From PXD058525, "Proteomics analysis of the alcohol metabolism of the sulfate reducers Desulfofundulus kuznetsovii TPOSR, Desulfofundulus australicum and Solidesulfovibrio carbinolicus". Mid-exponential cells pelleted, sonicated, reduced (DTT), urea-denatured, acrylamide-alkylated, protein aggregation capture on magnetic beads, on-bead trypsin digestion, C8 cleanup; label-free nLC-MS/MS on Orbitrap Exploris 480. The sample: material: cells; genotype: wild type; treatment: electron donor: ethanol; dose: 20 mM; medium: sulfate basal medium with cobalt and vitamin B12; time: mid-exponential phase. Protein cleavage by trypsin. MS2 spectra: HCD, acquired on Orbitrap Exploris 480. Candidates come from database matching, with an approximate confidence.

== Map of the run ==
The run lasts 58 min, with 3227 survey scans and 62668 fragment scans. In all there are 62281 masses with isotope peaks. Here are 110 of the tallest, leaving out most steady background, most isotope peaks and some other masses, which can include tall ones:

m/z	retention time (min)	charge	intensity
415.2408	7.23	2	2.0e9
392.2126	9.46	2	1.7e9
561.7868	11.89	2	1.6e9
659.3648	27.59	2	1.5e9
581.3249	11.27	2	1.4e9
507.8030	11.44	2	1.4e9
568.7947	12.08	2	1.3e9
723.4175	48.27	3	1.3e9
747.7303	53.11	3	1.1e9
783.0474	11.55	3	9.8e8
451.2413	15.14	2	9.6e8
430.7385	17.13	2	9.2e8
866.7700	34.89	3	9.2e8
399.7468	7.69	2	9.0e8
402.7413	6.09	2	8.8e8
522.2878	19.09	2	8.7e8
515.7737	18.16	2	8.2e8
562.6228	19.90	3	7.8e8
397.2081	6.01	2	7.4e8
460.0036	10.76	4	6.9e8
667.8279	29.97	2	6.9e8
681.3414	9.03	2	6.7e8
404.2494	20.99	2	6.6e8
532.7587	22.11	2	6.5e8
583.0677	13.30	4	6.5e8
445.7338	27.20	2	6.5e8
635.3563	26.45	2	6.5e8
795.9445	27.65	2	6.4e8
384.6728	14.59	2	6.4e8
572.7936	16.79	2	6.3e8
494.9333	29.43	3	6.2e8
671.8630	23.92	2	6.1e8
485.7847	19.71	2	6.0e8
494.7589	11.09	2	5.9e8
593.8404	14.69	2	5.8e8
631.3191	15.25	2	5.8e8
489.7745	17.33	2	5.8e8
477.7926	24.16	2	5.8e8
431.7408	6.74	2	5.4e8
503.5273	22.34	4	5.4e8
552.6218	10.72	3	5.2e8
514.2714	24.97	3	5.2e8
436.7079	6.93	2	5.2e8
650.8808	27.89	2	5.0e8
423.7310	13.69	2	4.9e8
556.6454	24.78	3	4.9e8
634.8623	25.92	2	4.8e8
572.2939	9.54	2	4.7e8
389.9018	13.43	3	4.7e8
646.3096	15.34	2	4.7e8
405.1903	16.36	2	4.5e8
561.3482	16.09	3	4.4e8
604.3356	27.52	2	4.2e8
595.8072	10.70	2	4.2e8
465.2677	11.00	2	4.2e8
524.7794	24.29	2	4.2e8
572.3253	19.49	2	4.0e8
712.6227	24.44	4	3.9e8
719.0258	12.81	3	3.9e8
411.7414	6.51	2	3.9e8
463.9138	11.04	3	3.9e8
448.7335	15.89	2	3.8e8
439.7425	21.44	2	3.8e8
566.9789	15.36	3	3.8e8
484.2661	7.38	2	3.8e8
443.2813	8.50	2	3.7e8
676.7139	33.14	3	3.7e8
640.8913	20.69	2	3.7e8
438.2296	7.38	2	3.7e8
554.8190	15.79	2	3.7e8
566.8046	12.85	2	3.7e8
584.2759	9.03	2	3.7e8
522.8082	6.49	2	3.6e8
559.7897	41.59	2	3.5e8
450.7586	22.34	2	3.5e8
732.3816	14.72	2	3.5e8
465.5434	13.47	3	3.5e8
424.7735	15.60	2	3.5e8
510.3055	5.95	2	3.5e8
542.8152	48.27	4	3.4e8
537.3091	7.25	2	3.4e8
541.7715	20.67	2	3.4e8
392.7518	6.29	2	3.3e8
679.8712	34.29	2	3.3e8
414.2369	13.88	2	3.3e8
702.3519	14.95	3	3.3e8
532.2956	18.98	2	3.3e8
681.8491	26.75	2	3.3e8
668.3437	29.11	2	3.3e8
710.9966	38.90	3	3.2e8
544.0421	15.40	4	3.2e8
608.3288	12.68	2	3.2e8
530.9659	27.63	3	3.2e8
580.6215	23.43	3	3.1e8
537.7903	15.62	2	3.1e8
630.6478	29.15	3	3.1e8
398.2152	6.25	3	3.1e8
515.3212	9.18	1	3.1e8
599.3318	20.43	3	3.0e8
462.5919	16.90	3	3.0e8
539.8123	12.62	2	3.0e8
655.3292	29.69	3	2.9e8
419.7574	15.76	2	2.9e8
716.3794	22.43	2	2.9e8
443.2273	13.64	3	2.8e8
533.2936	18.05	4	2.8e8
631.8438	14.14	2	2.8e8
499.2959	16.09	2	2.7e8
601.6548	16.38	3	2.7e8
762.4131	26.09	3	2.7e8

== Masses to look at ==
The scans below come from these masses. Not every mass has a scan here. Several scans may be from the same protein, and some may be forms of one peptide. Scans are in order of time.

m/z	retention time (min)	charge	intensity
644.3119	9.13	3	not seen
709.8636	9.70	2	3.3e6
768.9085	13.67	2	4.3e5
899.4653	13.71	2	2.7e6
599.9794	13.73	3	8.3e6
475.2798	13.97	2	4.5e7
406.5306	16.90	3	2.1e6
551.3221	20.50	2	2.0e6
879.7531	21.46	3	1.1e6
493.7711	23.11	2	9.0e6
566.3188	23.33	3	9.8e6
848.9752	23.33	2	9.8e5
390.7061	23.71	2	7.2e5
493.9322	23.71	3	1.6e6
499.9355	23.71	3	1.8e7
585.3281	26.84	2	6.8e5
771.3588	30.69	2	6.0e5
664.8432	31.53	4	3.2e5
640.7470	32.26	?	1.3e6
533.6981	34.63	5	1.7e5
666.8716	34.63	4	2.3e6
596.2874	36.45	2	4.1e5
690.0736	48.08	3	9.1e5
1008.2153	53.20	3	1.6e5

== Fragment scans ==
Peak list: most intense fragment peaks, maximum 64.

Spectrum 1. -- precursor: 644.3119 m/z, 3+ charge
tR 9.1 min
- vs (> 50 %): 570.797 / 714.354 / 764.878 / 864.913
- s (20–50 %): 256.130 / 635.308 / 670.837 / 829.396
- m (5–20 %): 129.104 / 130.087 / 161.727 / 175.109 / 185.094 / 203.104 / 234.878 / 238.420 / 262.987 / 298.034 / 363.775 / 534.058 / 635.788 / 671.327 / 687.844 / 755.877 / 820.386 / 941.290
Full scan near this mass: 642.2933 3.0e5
Peptide call: TTAETSAEPAGSPEEAARR [highly likely, 90%]
Peak labels: y11^2 570.797, y12^2 635.308, y13^2 670.837, y14^2 714.354, y15^2 764.878, y16^2 829.396, y17^2 864.913, b2 203.104, y15-18^2 755.877, y16-18^2 820.386, b2-18 185.094, b3-18 256.130, a2 175.109

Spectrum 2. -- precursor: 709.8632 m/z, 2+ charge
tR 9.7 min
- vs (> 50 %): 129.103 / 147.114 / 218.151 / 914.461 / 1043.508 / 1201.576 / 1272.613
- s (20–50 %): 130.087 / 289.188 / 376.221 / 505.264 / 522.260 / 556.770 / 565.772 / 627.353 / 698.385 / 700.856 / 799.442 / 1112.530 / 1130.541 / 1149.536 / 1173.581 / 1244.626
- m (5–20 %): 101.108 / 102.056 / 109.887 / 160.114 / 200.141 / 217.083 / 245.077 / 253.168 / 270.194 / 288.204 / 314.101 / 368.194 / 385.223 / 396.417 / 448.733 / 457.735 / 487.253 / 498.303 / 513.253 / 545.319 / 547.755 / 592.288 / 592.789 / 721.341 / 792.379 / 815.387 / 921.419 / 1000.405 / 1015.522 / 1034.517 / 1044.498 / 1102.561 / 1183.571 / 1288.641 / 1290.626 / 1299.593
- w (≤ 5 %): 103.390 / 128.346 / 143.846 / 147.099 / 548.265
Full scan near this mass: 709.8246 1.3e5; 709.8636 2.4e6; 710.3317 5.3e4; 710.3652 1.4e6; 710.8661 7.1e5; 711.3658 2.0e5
Peptide call: IRDIEATDESAAK [almost certain, 99%]
Peak labels: y1 147.114, y2 218.151, y3 289.188, y4 376.221, y5 505.264, y7 721.341, y8 792.379, y9 921.419, y10 1034.517, y11 1149.536, b2 270.194, b3 385.223, b4 498.303, b5 627.353, b6 698.385, b7 799.442, b8 914.461, b8^2 457.735, b9 1043.508, b9^2 522.260, b10 1130.541, b10^2 565.772, b11 1201.576, b12 1272.613, y1-18 129.103, y1-17 130.087, y2-18 200.141, y5-18 487.253, b2-17 253.168, b3-17 368.194, b8-18^2 448.733, b9-18^2 513.253, b10-18 1112.530, b10-18^2 556.770, b11-18 1183.571, b11-18^2 592.288, a11 1173.581, a12 1244.626, prec-18^2 700.856, TD internal 217.083, DE internal 245.077, immonium K 101.108, immonium E 102.056, b11-18^2+i 592.789

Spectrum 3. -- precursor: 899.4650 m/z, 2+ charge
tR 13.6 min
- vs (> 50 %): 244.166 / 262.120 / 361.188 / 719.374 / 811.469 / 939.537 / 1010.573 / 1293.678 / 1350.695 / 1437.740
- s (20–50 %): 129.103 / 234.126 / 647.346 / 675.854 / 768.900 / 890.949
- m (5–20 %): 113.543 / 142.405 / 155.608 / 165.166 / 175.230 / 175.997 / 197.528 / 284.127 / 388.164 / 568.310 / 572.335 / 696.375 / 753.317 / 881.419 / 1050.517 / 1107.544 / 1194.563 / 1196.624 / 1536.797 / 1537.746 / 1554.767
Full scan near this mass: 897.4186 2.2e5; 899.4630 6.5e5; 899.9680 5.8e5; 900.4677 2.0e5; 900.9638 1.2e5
Peptide call: NFVSGPGEAGAPAAKAEPK [almost certain, 99%]
Peak labels: y2 244.166, y5 572.335, y8 811.469, y10 939.537, y11 1010.573, y13 1196.624, y14 1293.678, y14^2 647.346, y15 1350.695, y15^2 675.854, y16 1437.740, y16^2 719.374, y17 1536.797, y17^2 768.900, b2 262.120, b3 361.188, b17 1554.767, y1-18 129.103, b17-17 1537.746, a2 234.126, prec-17^2 890.949, PGE internal 284.127, PAAKAE internal 568.310

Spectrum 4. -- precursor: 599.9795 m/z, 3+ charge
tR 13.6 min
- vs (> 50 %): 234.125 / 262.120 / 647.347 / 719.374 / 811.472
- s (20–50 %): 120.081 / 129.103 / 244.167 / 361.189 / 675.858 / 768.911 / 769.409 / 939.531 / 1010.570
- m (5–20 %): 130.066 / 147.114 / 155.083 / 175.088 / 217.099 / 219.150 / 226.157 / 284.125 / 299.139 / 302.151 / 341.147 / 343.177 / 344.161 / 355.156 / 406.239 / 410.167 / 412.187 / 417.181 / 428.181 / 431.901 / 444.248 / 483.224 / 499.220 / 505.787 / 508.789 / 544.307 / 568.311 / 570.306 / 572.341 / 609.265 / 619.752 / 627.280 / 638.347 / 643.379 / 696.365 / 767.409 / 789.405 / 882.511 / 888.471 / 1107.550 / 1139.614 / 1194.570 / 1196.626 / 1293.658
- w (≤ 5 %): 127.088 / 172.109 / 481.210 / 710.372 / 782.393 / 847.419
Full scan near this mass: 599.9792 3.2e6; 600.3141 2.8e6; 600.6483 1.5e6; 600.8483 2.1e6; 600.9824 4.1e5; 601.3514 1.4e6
Same neutral mass as scan 3, in a different charge state and at about the same time. The peaks in common include that scan's y8, y10, y11, y13, y14^2, y15^2, y16^2 and y17^2.
Peptide call: NFVSGPGEAGAPAAKAEPK [almost certain, 99%]
Peak labels: y1 147.114, y2 244.167, y4 444.248, y5 572.341, y6 643.379, y8 811.472, y8^2 406.239, y9 882.511, y10 939.531, y11 1010.570, y11^2 505.787, y12 1139.614, y12^2 570.306, y13 1196.626, y14^2 647.347, y15^2 675.858, y16^2 719.374, y17^2 768.911, b2 262.120, b3 361.189, y1-18 129.103, y2-18 226.157, y14-18^2 638.347, y16-18^2 710.372, b3-18 343.177, b3-17 344.161, a2 234.125, GP-28 internal 127.088, GP internal 155.083, PGE internal 284.125, SGPG internal 299.139, GPGE internal 341.147, PGEAG internal 412.187, PGEAGA internal 483.224, PAAKAE internal 568.311, immonium F 120.081, y17^2+i 769.409

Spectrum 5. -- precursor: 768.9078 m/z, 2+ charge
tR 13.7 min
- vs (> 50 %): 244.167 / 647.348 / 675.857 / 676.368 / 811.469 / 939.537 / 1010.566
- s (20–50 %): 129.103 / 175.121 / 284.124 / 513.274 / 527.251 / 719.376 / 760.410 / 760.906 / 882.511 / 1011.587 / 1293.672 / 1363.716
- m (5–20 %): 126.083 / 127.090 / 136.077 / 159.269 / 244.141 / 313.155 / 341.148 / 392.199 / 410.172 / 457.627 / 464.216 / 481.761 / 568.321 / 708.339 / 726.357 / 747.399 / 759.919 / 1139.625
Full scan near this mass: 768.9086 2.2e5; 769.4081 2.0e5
Compared with scan 3, the neutral mass is about 261.11 Da lighter. The peaks in common include that scan's y2, y8, y10, y11, y14, y14^2, y15^2 and y16^2.
Peptide call: VSGPGEAGAPAAKAEPK [almost certain, 99%]
Peak labels: y2 244.167, y8 811.469, y9 882.511, y10 939.537, y11 1010.566, y12 1139.625, y14 1293.672, y14^2 647.348, y15^2 675.857, y16^2 719.376, b6 527.251, b9 726.357, y1-18 129.103, b9-18 708.339, prec-18^2 759.919, prec-17^2 760.410, PGE internal 284.124, GPGE internal 341.148

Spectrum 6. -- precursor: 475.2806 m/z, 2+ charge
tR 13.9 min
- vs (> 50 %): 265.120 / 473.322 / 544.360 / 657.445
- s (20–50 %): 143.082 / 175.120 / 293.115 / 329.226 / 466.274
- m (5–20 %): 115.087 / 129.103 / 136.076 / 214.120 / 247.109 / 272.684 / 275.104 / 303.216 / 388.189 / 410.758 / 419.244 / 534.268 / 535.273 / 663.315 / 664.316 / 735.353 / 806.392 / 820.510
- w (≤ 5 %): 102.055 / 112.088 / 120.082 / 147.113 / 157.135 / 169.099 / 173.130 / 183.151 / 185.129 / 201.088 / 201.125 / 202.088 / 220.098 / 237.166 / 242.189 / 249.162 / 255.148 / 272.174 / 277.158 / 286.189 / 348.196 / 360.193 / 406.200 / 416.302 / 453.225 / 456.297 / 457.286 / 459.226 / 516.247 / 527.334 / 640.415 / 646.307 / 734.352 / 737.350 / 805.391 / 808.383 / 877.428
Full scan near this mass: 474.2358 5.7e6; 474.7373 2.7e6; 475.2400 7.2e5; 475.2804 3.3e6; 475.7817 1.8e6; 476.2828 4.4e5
Peptide call: EYLAGLKR [almost certain, 99%]
Peak labels: y1 175.120, y2 303.216, y3 416.302, y4 473.322, y4^2 237.166, y5 544.360, y5^2 272.684, y6 657.445, y6^2 329.226, y7 820.510, y7^2 410.758, b2 293.115, b3 406.200, y2-17 286.189, y4-17 456.297, y5-17 527.334, y6-17 640.415, b2-18 275.104, b3-18 388.189, b4-18 459.226, b5-18 516.247, a1 102.055, a2 265.120, prec-18^2 466.274, LA-28 internal 157.135, LA internal 185.129, LK internal 242.189, YL-28 internal 249.162, YL internal 277.158, YLA internal 348.196, immonium R-17 112.088, immonium Y 136.076
Probable second peptide in the scan: AAAAEDFPR (2+, m/z 474.24): b2 143.082, b3 214.120, y2 272.174, y3 419.244, y4 534.268, y5 663.315, y6 734.352, y7 805.391

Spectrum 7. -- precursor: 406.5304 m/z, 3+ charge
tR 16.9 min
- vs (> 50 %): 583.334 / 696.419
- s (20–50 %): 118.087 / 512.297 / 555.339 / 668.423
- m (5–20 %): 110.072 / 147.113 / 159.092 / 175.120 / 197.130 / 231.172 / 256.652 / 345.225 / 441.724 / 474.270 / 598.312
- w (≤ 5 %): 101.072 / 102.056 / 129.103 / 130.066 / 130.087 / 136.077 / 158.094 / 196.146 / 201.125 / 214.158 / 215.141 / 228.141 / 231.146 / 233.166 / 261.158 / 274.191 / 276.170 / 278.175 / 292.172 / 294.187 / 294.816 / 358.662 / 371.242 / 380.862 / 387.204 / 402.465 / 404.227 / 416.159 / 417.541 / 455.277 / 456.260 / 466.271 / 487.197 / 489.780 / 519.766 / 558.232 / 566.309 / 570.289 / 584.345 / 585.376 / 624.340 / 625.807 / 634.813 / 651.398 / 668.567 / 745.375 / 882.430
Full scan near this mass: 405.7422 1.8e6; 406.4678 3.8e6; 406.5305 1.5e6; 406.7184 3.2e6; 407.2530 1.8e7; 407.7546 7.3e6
Peptide call: YDHAAWEAVR [highly likely, 90%]
Peak labels: y1 175.120, y2 274.191, y3 345.225, y4 474.270, b3 416.159, b4 487.197, b5 558.232, y1-17 158.094, y4-18 456.260, immonium E 102.056, immonium H 110.072, immonium Y 136.077, immonium W 159.092

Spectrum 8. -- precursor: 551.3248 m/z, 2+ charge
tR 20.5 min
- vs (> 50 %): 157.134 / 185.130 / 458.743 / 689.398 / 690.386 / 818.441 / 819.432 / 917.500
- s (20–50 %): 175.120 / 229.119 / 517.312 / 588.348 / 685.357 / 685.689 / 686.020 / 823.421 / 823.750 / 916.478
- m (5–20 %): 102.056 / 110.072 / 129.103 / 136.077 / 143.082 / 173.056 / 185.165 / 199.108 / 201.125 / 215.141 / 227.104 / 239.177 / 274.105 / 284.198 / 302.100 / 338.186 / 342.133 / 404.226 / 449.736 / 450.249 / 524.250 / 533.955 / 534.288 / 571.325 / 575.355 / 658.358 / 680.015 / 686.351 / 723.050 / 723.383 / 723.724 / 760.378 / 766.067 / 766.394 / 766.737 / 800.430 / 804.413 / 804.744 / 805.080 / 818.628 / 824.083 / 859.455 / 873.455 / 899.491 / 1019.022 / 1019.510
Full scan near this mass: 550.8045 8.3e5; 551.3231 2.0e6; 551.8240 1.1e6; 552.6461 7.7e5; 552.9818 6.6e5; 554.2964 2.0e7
Peptide call: ALVETALTQR [highly likely, 90%]
Peak labels: y1 175.120, y3 404.226, y4 517.312, y5 588.348, y6 689.398, y7 818.441, b2 185.130, b3 284.198, y5-17 571.325, y7-18 800.430, y8-18 899.491, y8-18^2 450.249, a2 157.134, VE-28 internal 201.125, LT internal 215.141, VE internal 229.119, immonium E 102.056

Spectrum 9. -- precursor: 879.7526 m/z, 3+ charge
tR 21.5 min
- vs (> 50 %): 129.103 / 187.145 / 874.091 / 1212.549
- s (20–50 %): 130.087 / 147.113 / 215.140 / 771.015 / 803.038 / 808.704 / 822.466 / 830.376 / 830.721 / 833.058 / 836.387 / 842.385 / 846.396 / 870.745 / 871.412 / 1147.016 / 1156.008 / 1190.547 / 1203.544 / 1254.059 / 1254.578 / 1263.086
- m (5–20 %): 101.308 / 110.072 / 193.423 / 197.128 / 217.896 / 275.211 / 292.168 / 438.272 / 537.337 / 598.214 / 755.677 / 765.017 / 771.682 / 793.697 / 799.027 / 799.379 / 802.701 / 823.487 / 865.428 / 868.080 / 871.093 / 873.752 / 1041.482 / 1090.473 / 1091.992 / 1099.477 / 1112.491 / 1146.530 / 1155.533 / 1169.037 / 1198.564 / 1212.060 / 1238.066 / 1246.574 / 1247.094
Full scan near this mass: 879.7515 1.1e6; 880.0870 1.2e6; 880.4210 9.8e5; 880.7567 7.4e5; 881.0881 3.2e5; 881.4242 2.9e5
Peptide call: unassigned

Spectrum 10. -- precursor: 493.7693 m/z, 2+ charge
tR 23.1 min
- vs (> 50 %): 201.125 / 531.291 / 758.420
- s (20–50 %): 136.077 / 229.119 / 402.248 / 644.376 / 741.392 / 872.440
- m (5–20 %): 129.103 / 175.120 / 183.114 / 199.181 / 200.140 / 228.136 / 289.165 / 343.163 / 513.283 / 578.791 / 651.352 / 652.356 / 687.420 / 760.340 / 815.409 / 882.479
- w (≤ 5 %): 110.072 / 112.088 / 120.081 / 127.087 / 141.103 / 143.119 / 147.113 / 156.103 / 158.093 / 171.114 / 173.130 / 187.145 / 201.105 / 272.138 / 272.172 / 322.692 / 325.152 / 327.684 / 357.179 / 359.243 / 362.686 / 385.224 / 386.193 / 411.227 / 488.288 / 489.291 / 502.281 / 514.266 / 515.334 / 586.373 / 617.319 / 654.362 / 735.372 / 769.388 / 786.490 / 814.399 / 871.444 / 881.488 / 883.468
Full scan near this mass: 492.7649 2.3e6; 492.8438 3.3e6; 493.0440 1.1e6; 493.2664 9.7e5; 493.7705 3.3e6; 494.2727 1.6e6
Peptide call: DLNIEINR [almost certain, 99%]
Peak labels: y1 175.120, y2 289.165, y3 402.248, y4 531.291, y5 644.376, y5^2 322.692, y6 758.420, b2 229.119, b3 343.163, y1-17 158.093, y2-17 272.138, y3-17 385.224, y4-18 513.283, y4-17 514.266, y6-17 741.392, b3-18 325.152, a2 201.125, LN-28 internal 200.140, LN internal 228.136, NIE internal 357.179, immonium R-17 112.088
Probable second peptide in the scan: VTVTALVAGR (2+, m/z 493.80): y5 515.334, y6 586.373, y7 687.420, y8 786.490

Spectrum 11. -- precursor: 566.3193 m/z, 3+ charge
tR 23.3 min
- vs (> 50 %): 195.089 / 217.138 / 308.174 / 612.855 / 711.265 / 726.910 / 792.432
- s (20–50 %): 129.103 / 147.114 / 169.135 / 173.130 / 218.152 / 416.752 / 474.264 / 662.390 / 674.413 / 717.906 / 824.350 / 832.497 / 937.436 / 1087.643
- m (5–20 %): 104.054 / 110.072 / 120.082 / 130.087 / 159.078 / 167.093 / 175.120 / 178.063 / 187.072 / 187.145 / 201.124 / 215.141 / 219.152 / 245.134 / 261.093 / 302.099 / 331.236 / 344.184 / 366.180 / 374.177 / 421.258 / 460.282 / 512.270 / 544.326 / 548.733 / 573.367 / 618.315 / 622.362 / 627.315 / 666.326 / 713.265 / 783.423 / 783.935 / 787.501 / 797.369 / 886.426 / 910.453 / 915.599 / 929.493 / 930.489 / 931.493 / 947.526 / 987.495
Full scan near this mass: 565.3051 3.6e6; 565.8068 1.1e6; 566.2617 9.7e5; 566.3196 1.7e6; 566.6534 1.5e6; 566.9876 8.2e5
Peptide call: IMEVHGDKITIEIAK [almost certain, 99%]
Peak labels: y1 147.114, y2 218.152, y3 331.236, y4 460.282, y5 573.367, y6 674.413, y7 787.501, y8 915.599, y10 1087.643, y10^2 544.326, y11^2 612.855, y12^2 662.390, y13^2 726.910, y14^2 792.432, b2 245.134, b3 374.177, b8 910.453, b9^2 512.270, y1-18 129.103, y1-17 130.087, y2-17 201.124, y13-18^2 717.906, y14-18^2 783.423, a2 217.138, HG-28 internal 167.093, IT-28 internal 187.145, HG internal 195.089, IT internal 215.141, ME internal 261.093, TIE internal 344.184, EVH internal 366.180, immonium M 104.054, immonium H 110.072

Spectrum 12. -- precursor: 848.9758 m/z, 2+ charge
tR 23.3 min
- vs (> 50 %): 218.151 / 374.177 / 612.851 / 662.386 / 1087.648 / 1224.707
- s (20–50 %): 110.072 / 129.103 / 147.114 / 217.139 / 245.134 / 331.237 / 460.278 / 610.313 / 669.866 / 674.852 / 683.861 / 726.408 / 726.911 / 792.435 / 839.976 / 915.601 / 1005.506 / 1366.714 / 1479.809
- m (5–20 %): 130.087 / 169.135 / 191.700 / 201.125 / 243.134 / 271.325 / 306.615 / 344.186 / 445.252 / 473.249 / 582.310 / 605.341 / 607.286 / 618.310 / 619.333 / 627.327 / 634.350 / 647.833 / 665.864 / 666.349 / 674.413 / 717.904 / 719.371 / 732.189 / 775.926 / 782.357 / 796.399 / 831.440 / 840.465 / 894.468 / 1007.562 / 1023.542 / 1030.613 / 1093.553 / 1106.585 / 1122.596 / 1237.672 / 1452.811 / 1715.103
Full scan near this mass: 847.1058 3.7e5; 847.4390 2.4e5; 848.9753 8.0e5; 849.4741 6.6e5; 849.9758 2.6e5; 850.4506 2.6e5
Same neutral mass as scan 11, in a different charge state and at about the same time. Recurring here: scan 11's y4, y6, y8, y10, y11^2, y12^2, y13^2 and y14^2.
Peptide call: IMEVHGDKITIEIAK [almost certain, 99%]
Peak labels: y1 147.114, y2 218.151, y3 331.237, y4 460.278, y6 674.413, y8 915.601, y9 1030.613, y10 1087.648, y11 1224.707, y11^2 612.851, y12^2 662.386, y13 1452.811, y13^2 726.911, y14^2 792.435, b2 245.134, b3 374.177, b4 473.249, b5 610.313, b7 782.357, b9 1023.542, b11 1237.672, b11^2 619.333, b12 1366.714, b12^2 683.861, b13 1479.809, b14^2 775.926, y1-18 129.103, y1-17 130.087, y2-17 201.125, y13-18^2 717.904, b10-18 1106.585, b12-18^2 674.852, a2 217.139, a4 445.252, a5 582.310, prec-18^2 839.976, prec-17^2 840.465, IE internal 243.134, TIE internal 344.186, immonium H 110.072

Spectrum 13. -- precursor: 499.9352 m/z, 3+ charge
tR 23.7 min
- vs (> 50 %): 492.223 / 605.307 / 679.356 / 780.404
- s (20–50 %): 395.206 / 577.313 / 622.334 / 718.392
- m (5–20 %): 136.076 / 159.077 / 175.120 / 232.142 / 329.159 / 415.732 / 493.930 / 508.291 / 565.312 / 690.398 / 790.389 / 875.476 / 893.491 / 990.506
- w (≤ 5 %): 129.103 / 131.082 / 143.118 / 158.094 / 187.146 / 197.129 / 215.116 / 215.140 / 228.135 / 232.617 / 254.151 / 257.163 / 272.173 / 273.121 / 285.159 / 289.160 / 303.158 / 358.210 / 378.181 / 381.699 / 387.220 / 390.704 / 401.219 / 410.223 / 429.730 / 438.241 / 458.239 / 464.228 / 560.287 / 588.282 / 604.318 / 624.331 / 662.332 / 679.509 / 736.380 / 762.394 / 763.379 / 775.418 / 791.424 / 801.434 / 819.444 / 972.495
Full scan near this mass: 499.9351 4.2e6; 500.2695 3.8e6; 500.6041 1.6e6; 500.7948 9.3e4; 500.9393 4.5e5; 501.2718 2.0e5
Peptide call: RGDYILTGGGIYGR [almost certain, 99%]
Peak labels: y1 175.120, y2 232.142, y3 395.206, y4 508.291, y5 565.312, y6 622.334, y7 679.356, y8 780.404, y8^2 390.704, y9 893.491, b3 329.159, b4 492.223, b5 605.307, b5^2 303.158, b6 718.392, b7 819.444, b7^2 410.223, b10 990.506, y1-17 158.094, y2-17 215.116, y3-17 378.181, y8-18 762.394, y8-17 763.379, y8-18^2 381.699, y9-18 875.476, y9-18^2 438.241, b5-17 588.282, b7-18 801.434, b7-18^2 401.219, b8-18^2 429.730, b9-18^2 458.239, b10-18 972.495, a4 464.228, a5 577.313, a6 690.398, prec-18^3 493.930, TG-28 internal 131.082, TG internal 159.077, LT-28 internal 187.146, LT-18 internal 197.129, LT internal 215.140, GGI internal 228.135, TGGG internal 273.121, GGGI internal 285.159, immonium Y 136.076

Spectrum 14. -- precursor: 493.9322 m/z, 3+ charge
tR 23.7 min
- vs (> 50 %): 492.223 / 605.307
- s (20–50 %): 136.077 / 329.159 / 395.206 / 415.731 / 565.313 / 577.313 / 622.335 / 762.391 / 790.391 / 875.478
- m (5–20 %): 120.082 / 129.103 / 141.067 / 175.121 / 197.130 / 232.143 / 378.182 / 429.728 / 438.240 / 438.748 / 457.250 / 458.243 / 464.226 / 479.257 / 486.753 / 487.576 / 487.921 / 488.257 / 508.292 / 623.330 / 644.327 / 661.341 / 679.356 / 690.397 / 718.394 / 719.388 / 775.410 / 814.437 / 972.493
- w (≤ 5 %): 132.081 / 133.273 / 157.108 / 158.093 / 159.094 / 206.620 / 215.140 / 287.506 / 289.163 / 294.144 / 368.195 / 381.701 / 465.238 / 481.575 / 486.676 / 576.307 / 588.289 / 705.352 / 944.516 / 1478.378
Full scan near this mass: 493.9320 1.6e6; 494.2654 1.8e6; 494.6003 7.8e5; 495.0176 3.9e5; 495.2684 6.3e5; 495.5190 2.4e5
Compared with scan 13, this peptide measures about 18.01 Da lighter. Shared peaks include that scan's b6, y1, y2, y3, y4, y5, y6 and y7. Moved by the same mass, divided by the ion's charge: scan 13's b10 to 972.493, y8 to 762.391, y8^2 to 381.701, y9 to 875.478.
Peptide call: RGDYILT[Dehydrated]GGGIYGR [highly likely, 90%]
Peak labels: y1 175.121, y2 232.143, y3 395.206, y4 508.292, y5 565.313, y6 622.335, y7 679.356, y8 762.391, y8^2 381.701, y9 875.478, y9^2 438.240, b3 329.159, b4 492.223, b5 605.307, b6 718.394, b8^2 429.728, b9^2 458.243, b10 972.493, b10^2 486.753, y1-18 157.108, y1-17 158.093, y3-17 378.182, b5-17 588.289, b13-18^2 644.327, a4 464.226, a5 577.313, a6 690.397, prec-18^3 487.921, prec-17^3 488.257, T[Dehydrated]G internal 141.067, LT[Dehydrated] internal 197.130, immonium Y 136.077

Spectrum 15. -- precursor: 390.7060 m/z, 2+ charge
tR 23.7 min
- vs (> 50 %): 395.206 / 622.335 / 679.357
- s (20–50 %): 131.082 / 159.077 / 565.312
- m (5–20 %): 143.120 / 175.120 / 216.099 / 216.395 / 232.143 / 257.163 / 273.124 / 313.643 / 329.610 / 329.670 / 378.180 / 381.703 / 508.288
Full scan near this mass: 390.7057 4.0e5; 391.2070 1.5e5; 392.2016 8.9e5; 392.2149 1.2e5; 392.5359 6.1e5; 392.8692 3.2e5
Relative to scan 13, this peptide measures about 717.39 Da lighter. The two peak together, so the shorter may have broken off the longer in the ion source. Recurring here: that scan's y1, y2, y3, y4, y5, y6 and y7. Moved by the same mass: scan 13's b10 to 273.124 (b4 here).
Peptide call: TGGGIYGR [almost certain, 99%]
Peak labels: y1 175.120, y2 232.143, y3 395.206, y4 508.288, y5 565.312, y6 622.335, y7 679.357, b2 159.077, b3 216.099, b4 273.124, y3-17 378.180, a2 131.082, prec-18^2 381.703

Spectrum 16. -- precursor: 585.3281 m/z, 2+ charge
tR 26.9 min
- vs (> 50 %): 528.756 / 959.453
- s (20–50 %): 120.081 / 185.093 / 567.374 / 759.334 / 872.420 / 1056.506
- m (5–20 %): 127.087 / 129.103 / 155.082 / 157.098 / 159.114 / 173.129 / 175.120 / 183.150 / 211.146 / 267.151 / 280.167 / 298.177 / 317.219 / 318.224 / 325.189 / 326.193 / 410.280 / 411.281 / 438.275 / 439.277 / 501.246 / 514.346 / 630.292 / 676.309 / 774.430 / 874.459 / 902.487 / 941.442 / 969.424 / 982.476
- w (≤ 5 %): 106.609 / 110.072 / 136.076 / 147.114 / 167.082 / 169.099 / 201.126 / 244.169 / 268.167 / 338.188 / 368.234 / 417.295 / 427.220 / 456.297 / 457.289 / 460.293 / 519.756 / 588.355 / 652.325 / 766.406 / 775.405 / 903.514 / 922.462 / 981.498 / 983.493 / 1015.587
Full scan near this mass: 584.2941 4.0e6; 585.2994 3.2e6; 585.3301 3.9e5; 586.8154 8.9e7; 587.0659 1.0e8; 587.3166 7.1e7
Peptide call: GPLQWQATIR [highly likely, 90%]
Peak labels: y1 175.120, y4 460.293, y5 588.355, y6 774.430, y7 902.487, y8 1015.587, b2 155.082, b3 268.167, a2 127.087

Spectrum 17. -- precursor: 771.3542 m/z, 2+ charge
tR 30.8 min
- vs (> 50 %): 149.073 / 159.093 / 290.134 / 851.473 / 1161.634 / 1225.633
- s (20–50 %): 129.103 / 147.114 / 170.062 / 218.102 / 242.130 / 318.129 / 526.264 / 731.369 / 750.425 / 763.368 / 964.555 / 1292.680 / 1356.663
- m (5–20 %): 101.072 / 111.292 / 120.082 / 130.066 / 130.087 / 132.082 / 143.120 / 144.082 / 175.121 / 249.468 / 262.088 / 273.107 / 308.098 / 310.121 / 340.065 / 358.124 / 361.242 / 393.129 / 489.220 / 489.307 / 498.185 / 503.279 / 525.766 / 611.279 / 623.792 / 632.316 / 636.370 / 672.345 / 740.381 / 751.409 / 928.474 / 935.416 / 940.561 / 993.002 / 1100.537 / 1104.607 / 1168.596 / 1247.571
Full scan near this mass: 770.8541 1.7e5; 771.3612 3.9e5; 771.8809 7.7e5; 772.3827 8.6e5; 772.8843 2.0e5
Peptide call: none found

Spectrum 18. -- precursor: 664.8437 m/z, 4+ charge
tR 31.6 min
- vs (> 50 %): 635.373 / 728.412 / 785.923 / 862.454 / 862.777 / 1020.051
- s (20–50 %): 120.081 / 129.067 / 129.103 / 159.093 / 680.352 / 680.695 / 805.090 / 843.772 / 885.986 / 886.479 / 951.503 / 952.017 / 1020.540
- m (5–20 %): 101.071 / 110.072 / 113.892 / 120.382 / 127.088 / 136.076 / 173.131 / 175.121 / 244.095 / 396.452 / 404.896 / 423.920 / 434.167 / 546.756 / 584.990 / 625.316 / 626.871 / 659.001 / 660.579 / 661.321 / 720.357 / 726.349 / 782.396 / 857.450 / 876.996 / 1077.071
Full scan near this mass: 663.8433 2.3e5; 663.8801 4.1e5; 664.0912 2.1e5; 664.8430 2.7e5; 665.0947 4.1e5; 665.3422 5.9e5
Peptide call: AGDNFIHMTVDWPTRLELEQKR [highly likely, 90%]
Peak labels: y1 175.121, y10^2 635.373, y10^3 423.920, y11^2 728.412, y12^2 785.923, y14^2 885.986, y15^2 951.503, y16^2 1020.051, y16^3 680.352, y19^3 805.090, y21^3 862.454, b2 129.067, b3 244.095, a2 101.071, prec-17^4 660.579, GDNF internal 434.167, immonium H 110.072, immonium F 120.081, immonium W 159.093

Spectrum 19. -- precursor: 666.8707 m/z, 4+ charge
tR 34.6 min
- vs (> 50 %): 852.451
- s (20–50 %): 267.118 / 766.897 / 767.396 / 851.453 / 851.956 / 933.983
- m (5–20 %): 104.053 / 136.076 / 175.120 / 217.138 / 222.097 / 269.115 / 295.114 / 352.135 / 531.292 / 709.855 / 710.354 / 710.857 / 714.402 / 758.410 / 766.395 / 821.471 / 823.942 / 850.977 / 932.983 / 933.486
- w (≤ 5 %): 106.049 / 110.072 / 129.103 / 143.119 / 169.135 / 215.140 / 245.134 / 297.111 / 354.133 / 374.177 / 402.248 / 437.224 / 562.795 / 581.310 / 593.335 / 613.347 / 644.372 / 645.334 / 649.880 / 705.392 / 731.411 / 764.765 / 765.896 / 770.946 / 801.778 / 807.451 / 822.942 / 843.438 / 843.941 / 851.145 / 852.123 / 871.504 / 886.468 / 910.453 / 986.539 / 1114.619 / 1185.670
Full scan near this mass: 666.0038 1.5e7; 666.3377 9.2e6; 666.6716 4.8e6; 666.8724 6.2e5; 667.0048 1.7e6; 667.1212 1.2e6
Compared with scan 12, this peptide measures about 967.52 Da heavier. Recurring here: that scan's b2 and b3. Shifted by that mass: scan 12's y1 to 1114.619 (y9 here), y2 to 1185.670 (y10 here).
Peptide call: IMEVHGDKITIEIAKDLNIEINR [almost certain, 99%]
Peak labels: y1 175.120, y3 402.248, y4 531.292, y5 644.372, y6 758.410, y7 871.504, y8 986.539, y9 1114.619, y10 1185.670, y10^2 593.335, y11^2 649.880, y12^2 714.402, y13^2 770.946, y14^2 821.471, y19^3 731.411, y21^3 807.451, b2 245.134, b3 374.177, b8 910.453, b10^2 562.795, y12-18^2 705.392, a2 217.138, immonium M 104.053, immonium H 110.072

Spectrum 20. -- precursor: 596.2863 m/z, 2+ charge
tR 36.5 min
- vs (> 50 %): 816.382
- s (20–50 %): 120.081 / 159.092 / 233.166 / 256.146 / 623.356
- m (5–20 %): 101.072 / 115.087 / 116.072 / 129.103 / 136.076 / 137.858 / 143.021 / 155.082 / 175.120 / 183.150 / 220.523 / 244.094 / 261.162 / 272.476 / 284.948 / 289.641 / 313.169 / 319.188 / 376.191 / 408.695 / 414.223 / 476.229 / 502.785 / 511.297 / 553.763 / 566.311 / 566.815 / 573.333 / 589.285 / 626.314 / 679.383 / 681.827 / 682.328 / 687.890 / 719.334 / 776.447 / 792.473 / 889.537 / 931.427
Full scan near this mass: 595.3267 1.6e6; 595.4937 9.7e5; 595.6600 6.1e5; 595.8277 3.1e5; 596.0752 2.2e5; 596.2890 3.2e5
Peptide call: LFDPGWWDR [almost certain, 98%]
Peak labels: y1 175.120, y3 476.229, y5 719.334, y6 816.382, y6^2 408.695, y7 931.427, b2 261.162, b3 376.191, a2 233.166, PG internal 155.082, immonium F 120.081, immonium W 159.092

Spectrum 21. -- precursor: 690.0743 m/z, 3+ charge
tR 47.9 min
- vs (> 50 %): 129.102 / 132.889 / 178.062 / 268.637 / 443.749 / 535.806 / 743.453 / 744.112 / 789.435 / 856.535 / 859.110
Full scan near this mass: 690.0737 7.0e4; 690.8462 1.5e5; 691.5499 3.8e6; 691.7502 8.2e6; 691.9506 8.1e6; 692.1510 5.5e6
Peptide call: LAHLPADAPLAAALAELALAR [highly likely, 90%]
Peak labels: y7 743.453, y8 856.535, b8 789.435, b9^2 443.749, b11^2 535.806

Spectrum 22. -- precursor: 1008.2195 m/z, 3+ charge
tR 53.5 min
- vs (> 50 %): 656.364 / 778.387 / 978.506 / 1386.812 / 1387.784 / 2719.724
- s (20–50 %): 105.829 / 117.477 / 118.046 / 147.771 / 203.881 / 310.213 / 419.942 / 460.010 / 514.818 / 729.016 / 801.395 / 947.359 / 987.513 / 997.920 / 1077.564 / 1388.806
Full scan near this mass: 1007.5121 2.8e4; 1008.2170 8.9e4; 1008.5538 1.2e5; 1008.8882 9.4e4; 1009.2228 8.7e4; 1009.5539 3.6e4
Peptide call: EGIDKIPSPEAILASDPVLVSLPEVFMR [about even, 60%]
Peak labels: y6 778.387, y8 978.506, y9 1077.564, b6 656.364, PVL internal 310.213

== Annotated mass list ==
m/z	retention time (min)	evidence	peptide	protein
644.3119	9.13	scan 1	TTAETSAEPAGSPEEAARR	Phosphohydrolase (A0A4P6HQD4)
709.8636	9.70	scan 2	IRDIEATDESAAK	Phosphohydrolase (A0A4P6HQD4)
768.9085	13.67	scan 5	VSGPGEAGAPAAKAEPK	yajC
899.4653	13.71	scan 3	NFVSGPGEAGAPAAKAEPK	yajC
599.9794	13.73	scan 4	NFVSGPGEAGAPAAKAEPK	yajC
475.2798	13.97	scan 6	EYLAGLKR	yajC
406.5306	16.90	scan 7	YDHAAWEAVR	Phosphohydrolase (A0A4P6HQD4)
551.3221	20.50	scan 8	ALVETALTQR	PilZ domain-containing protein (A0A4P6I5W5)
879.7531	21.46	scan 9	unknown	-
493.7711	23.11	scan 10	DLNIEINR	yajC
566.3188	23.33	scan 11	IMEVHGDKITIEIAK	yajC
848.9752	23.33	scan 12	IMEVHGDKITIEIAK	yajC
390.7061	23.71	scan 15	TGGGIYGR	yajC
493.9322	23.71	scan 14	RGDYILT[Dehydrated]GGGIYGR	yajC
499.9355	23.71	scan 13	RGDYILTGGGIYGR	yajC
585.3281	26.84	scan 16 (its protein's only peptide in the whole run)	GPLQWQATIR	Site-specific integrase (A0A4P6HQG6) (rests on one peptide)
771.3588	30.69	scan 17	unknown	-
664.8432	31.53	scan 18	AGDNFIHMTVDWPTRLELEQKR	PilZ domain-containing protein (A0A4P6I5W5)
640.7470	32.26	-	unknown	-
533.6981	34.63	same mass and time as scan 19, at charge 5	IMEVHGDKITIEIAKDLNIEINR	yajC
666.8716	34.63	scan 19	IMEVHGDKITIEIAKDLNIEINR	yajC
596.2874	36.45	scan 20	LFDPGWWDR	PilZ domain-containing protein (A0A4P6I5W5)
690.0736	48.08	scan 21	LAHLPADAPLAAALAELALAR	Phosphohydrolase (A0A4P6HQD4)
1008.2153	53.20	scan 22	EGIDKIPSPEAILASDPVLVSLPEVFMR (uncertain)	Phosphohydrolase (A0A4P6HQD4), if the peptide is right

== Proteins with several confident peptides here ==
- Scans 1, 2, 7 and 21: 4 peptides of Phosphohydrolase (C3Y92_14415, A0A4P6HQD4, Solidesulfovibrio carbinolicus). These scans cover residues 35-66, 68-88 and 363-372 of its 397 residues. Scan 22 may belong here too.
- Scans 3, 4, 5, 6, 10, 11, 12, 13, 14, 15 and 19: 8 peptides of Sec translocon accessory complex subunit YajC (yajC, A0A4P6HQA4, Solidesulfovibrio carbinolicus). These scans cover residues 54-116 of its 123 residues.
- Scans 8, 18 and 20: 3 peptides of PilZ domain-containing protein (C3Y92_12035, A0A4P6I5W5, Solidesulfovibrio carbinolicus). These scans cover residues 16-24, 82-91 and 170-191 of its 360 residues.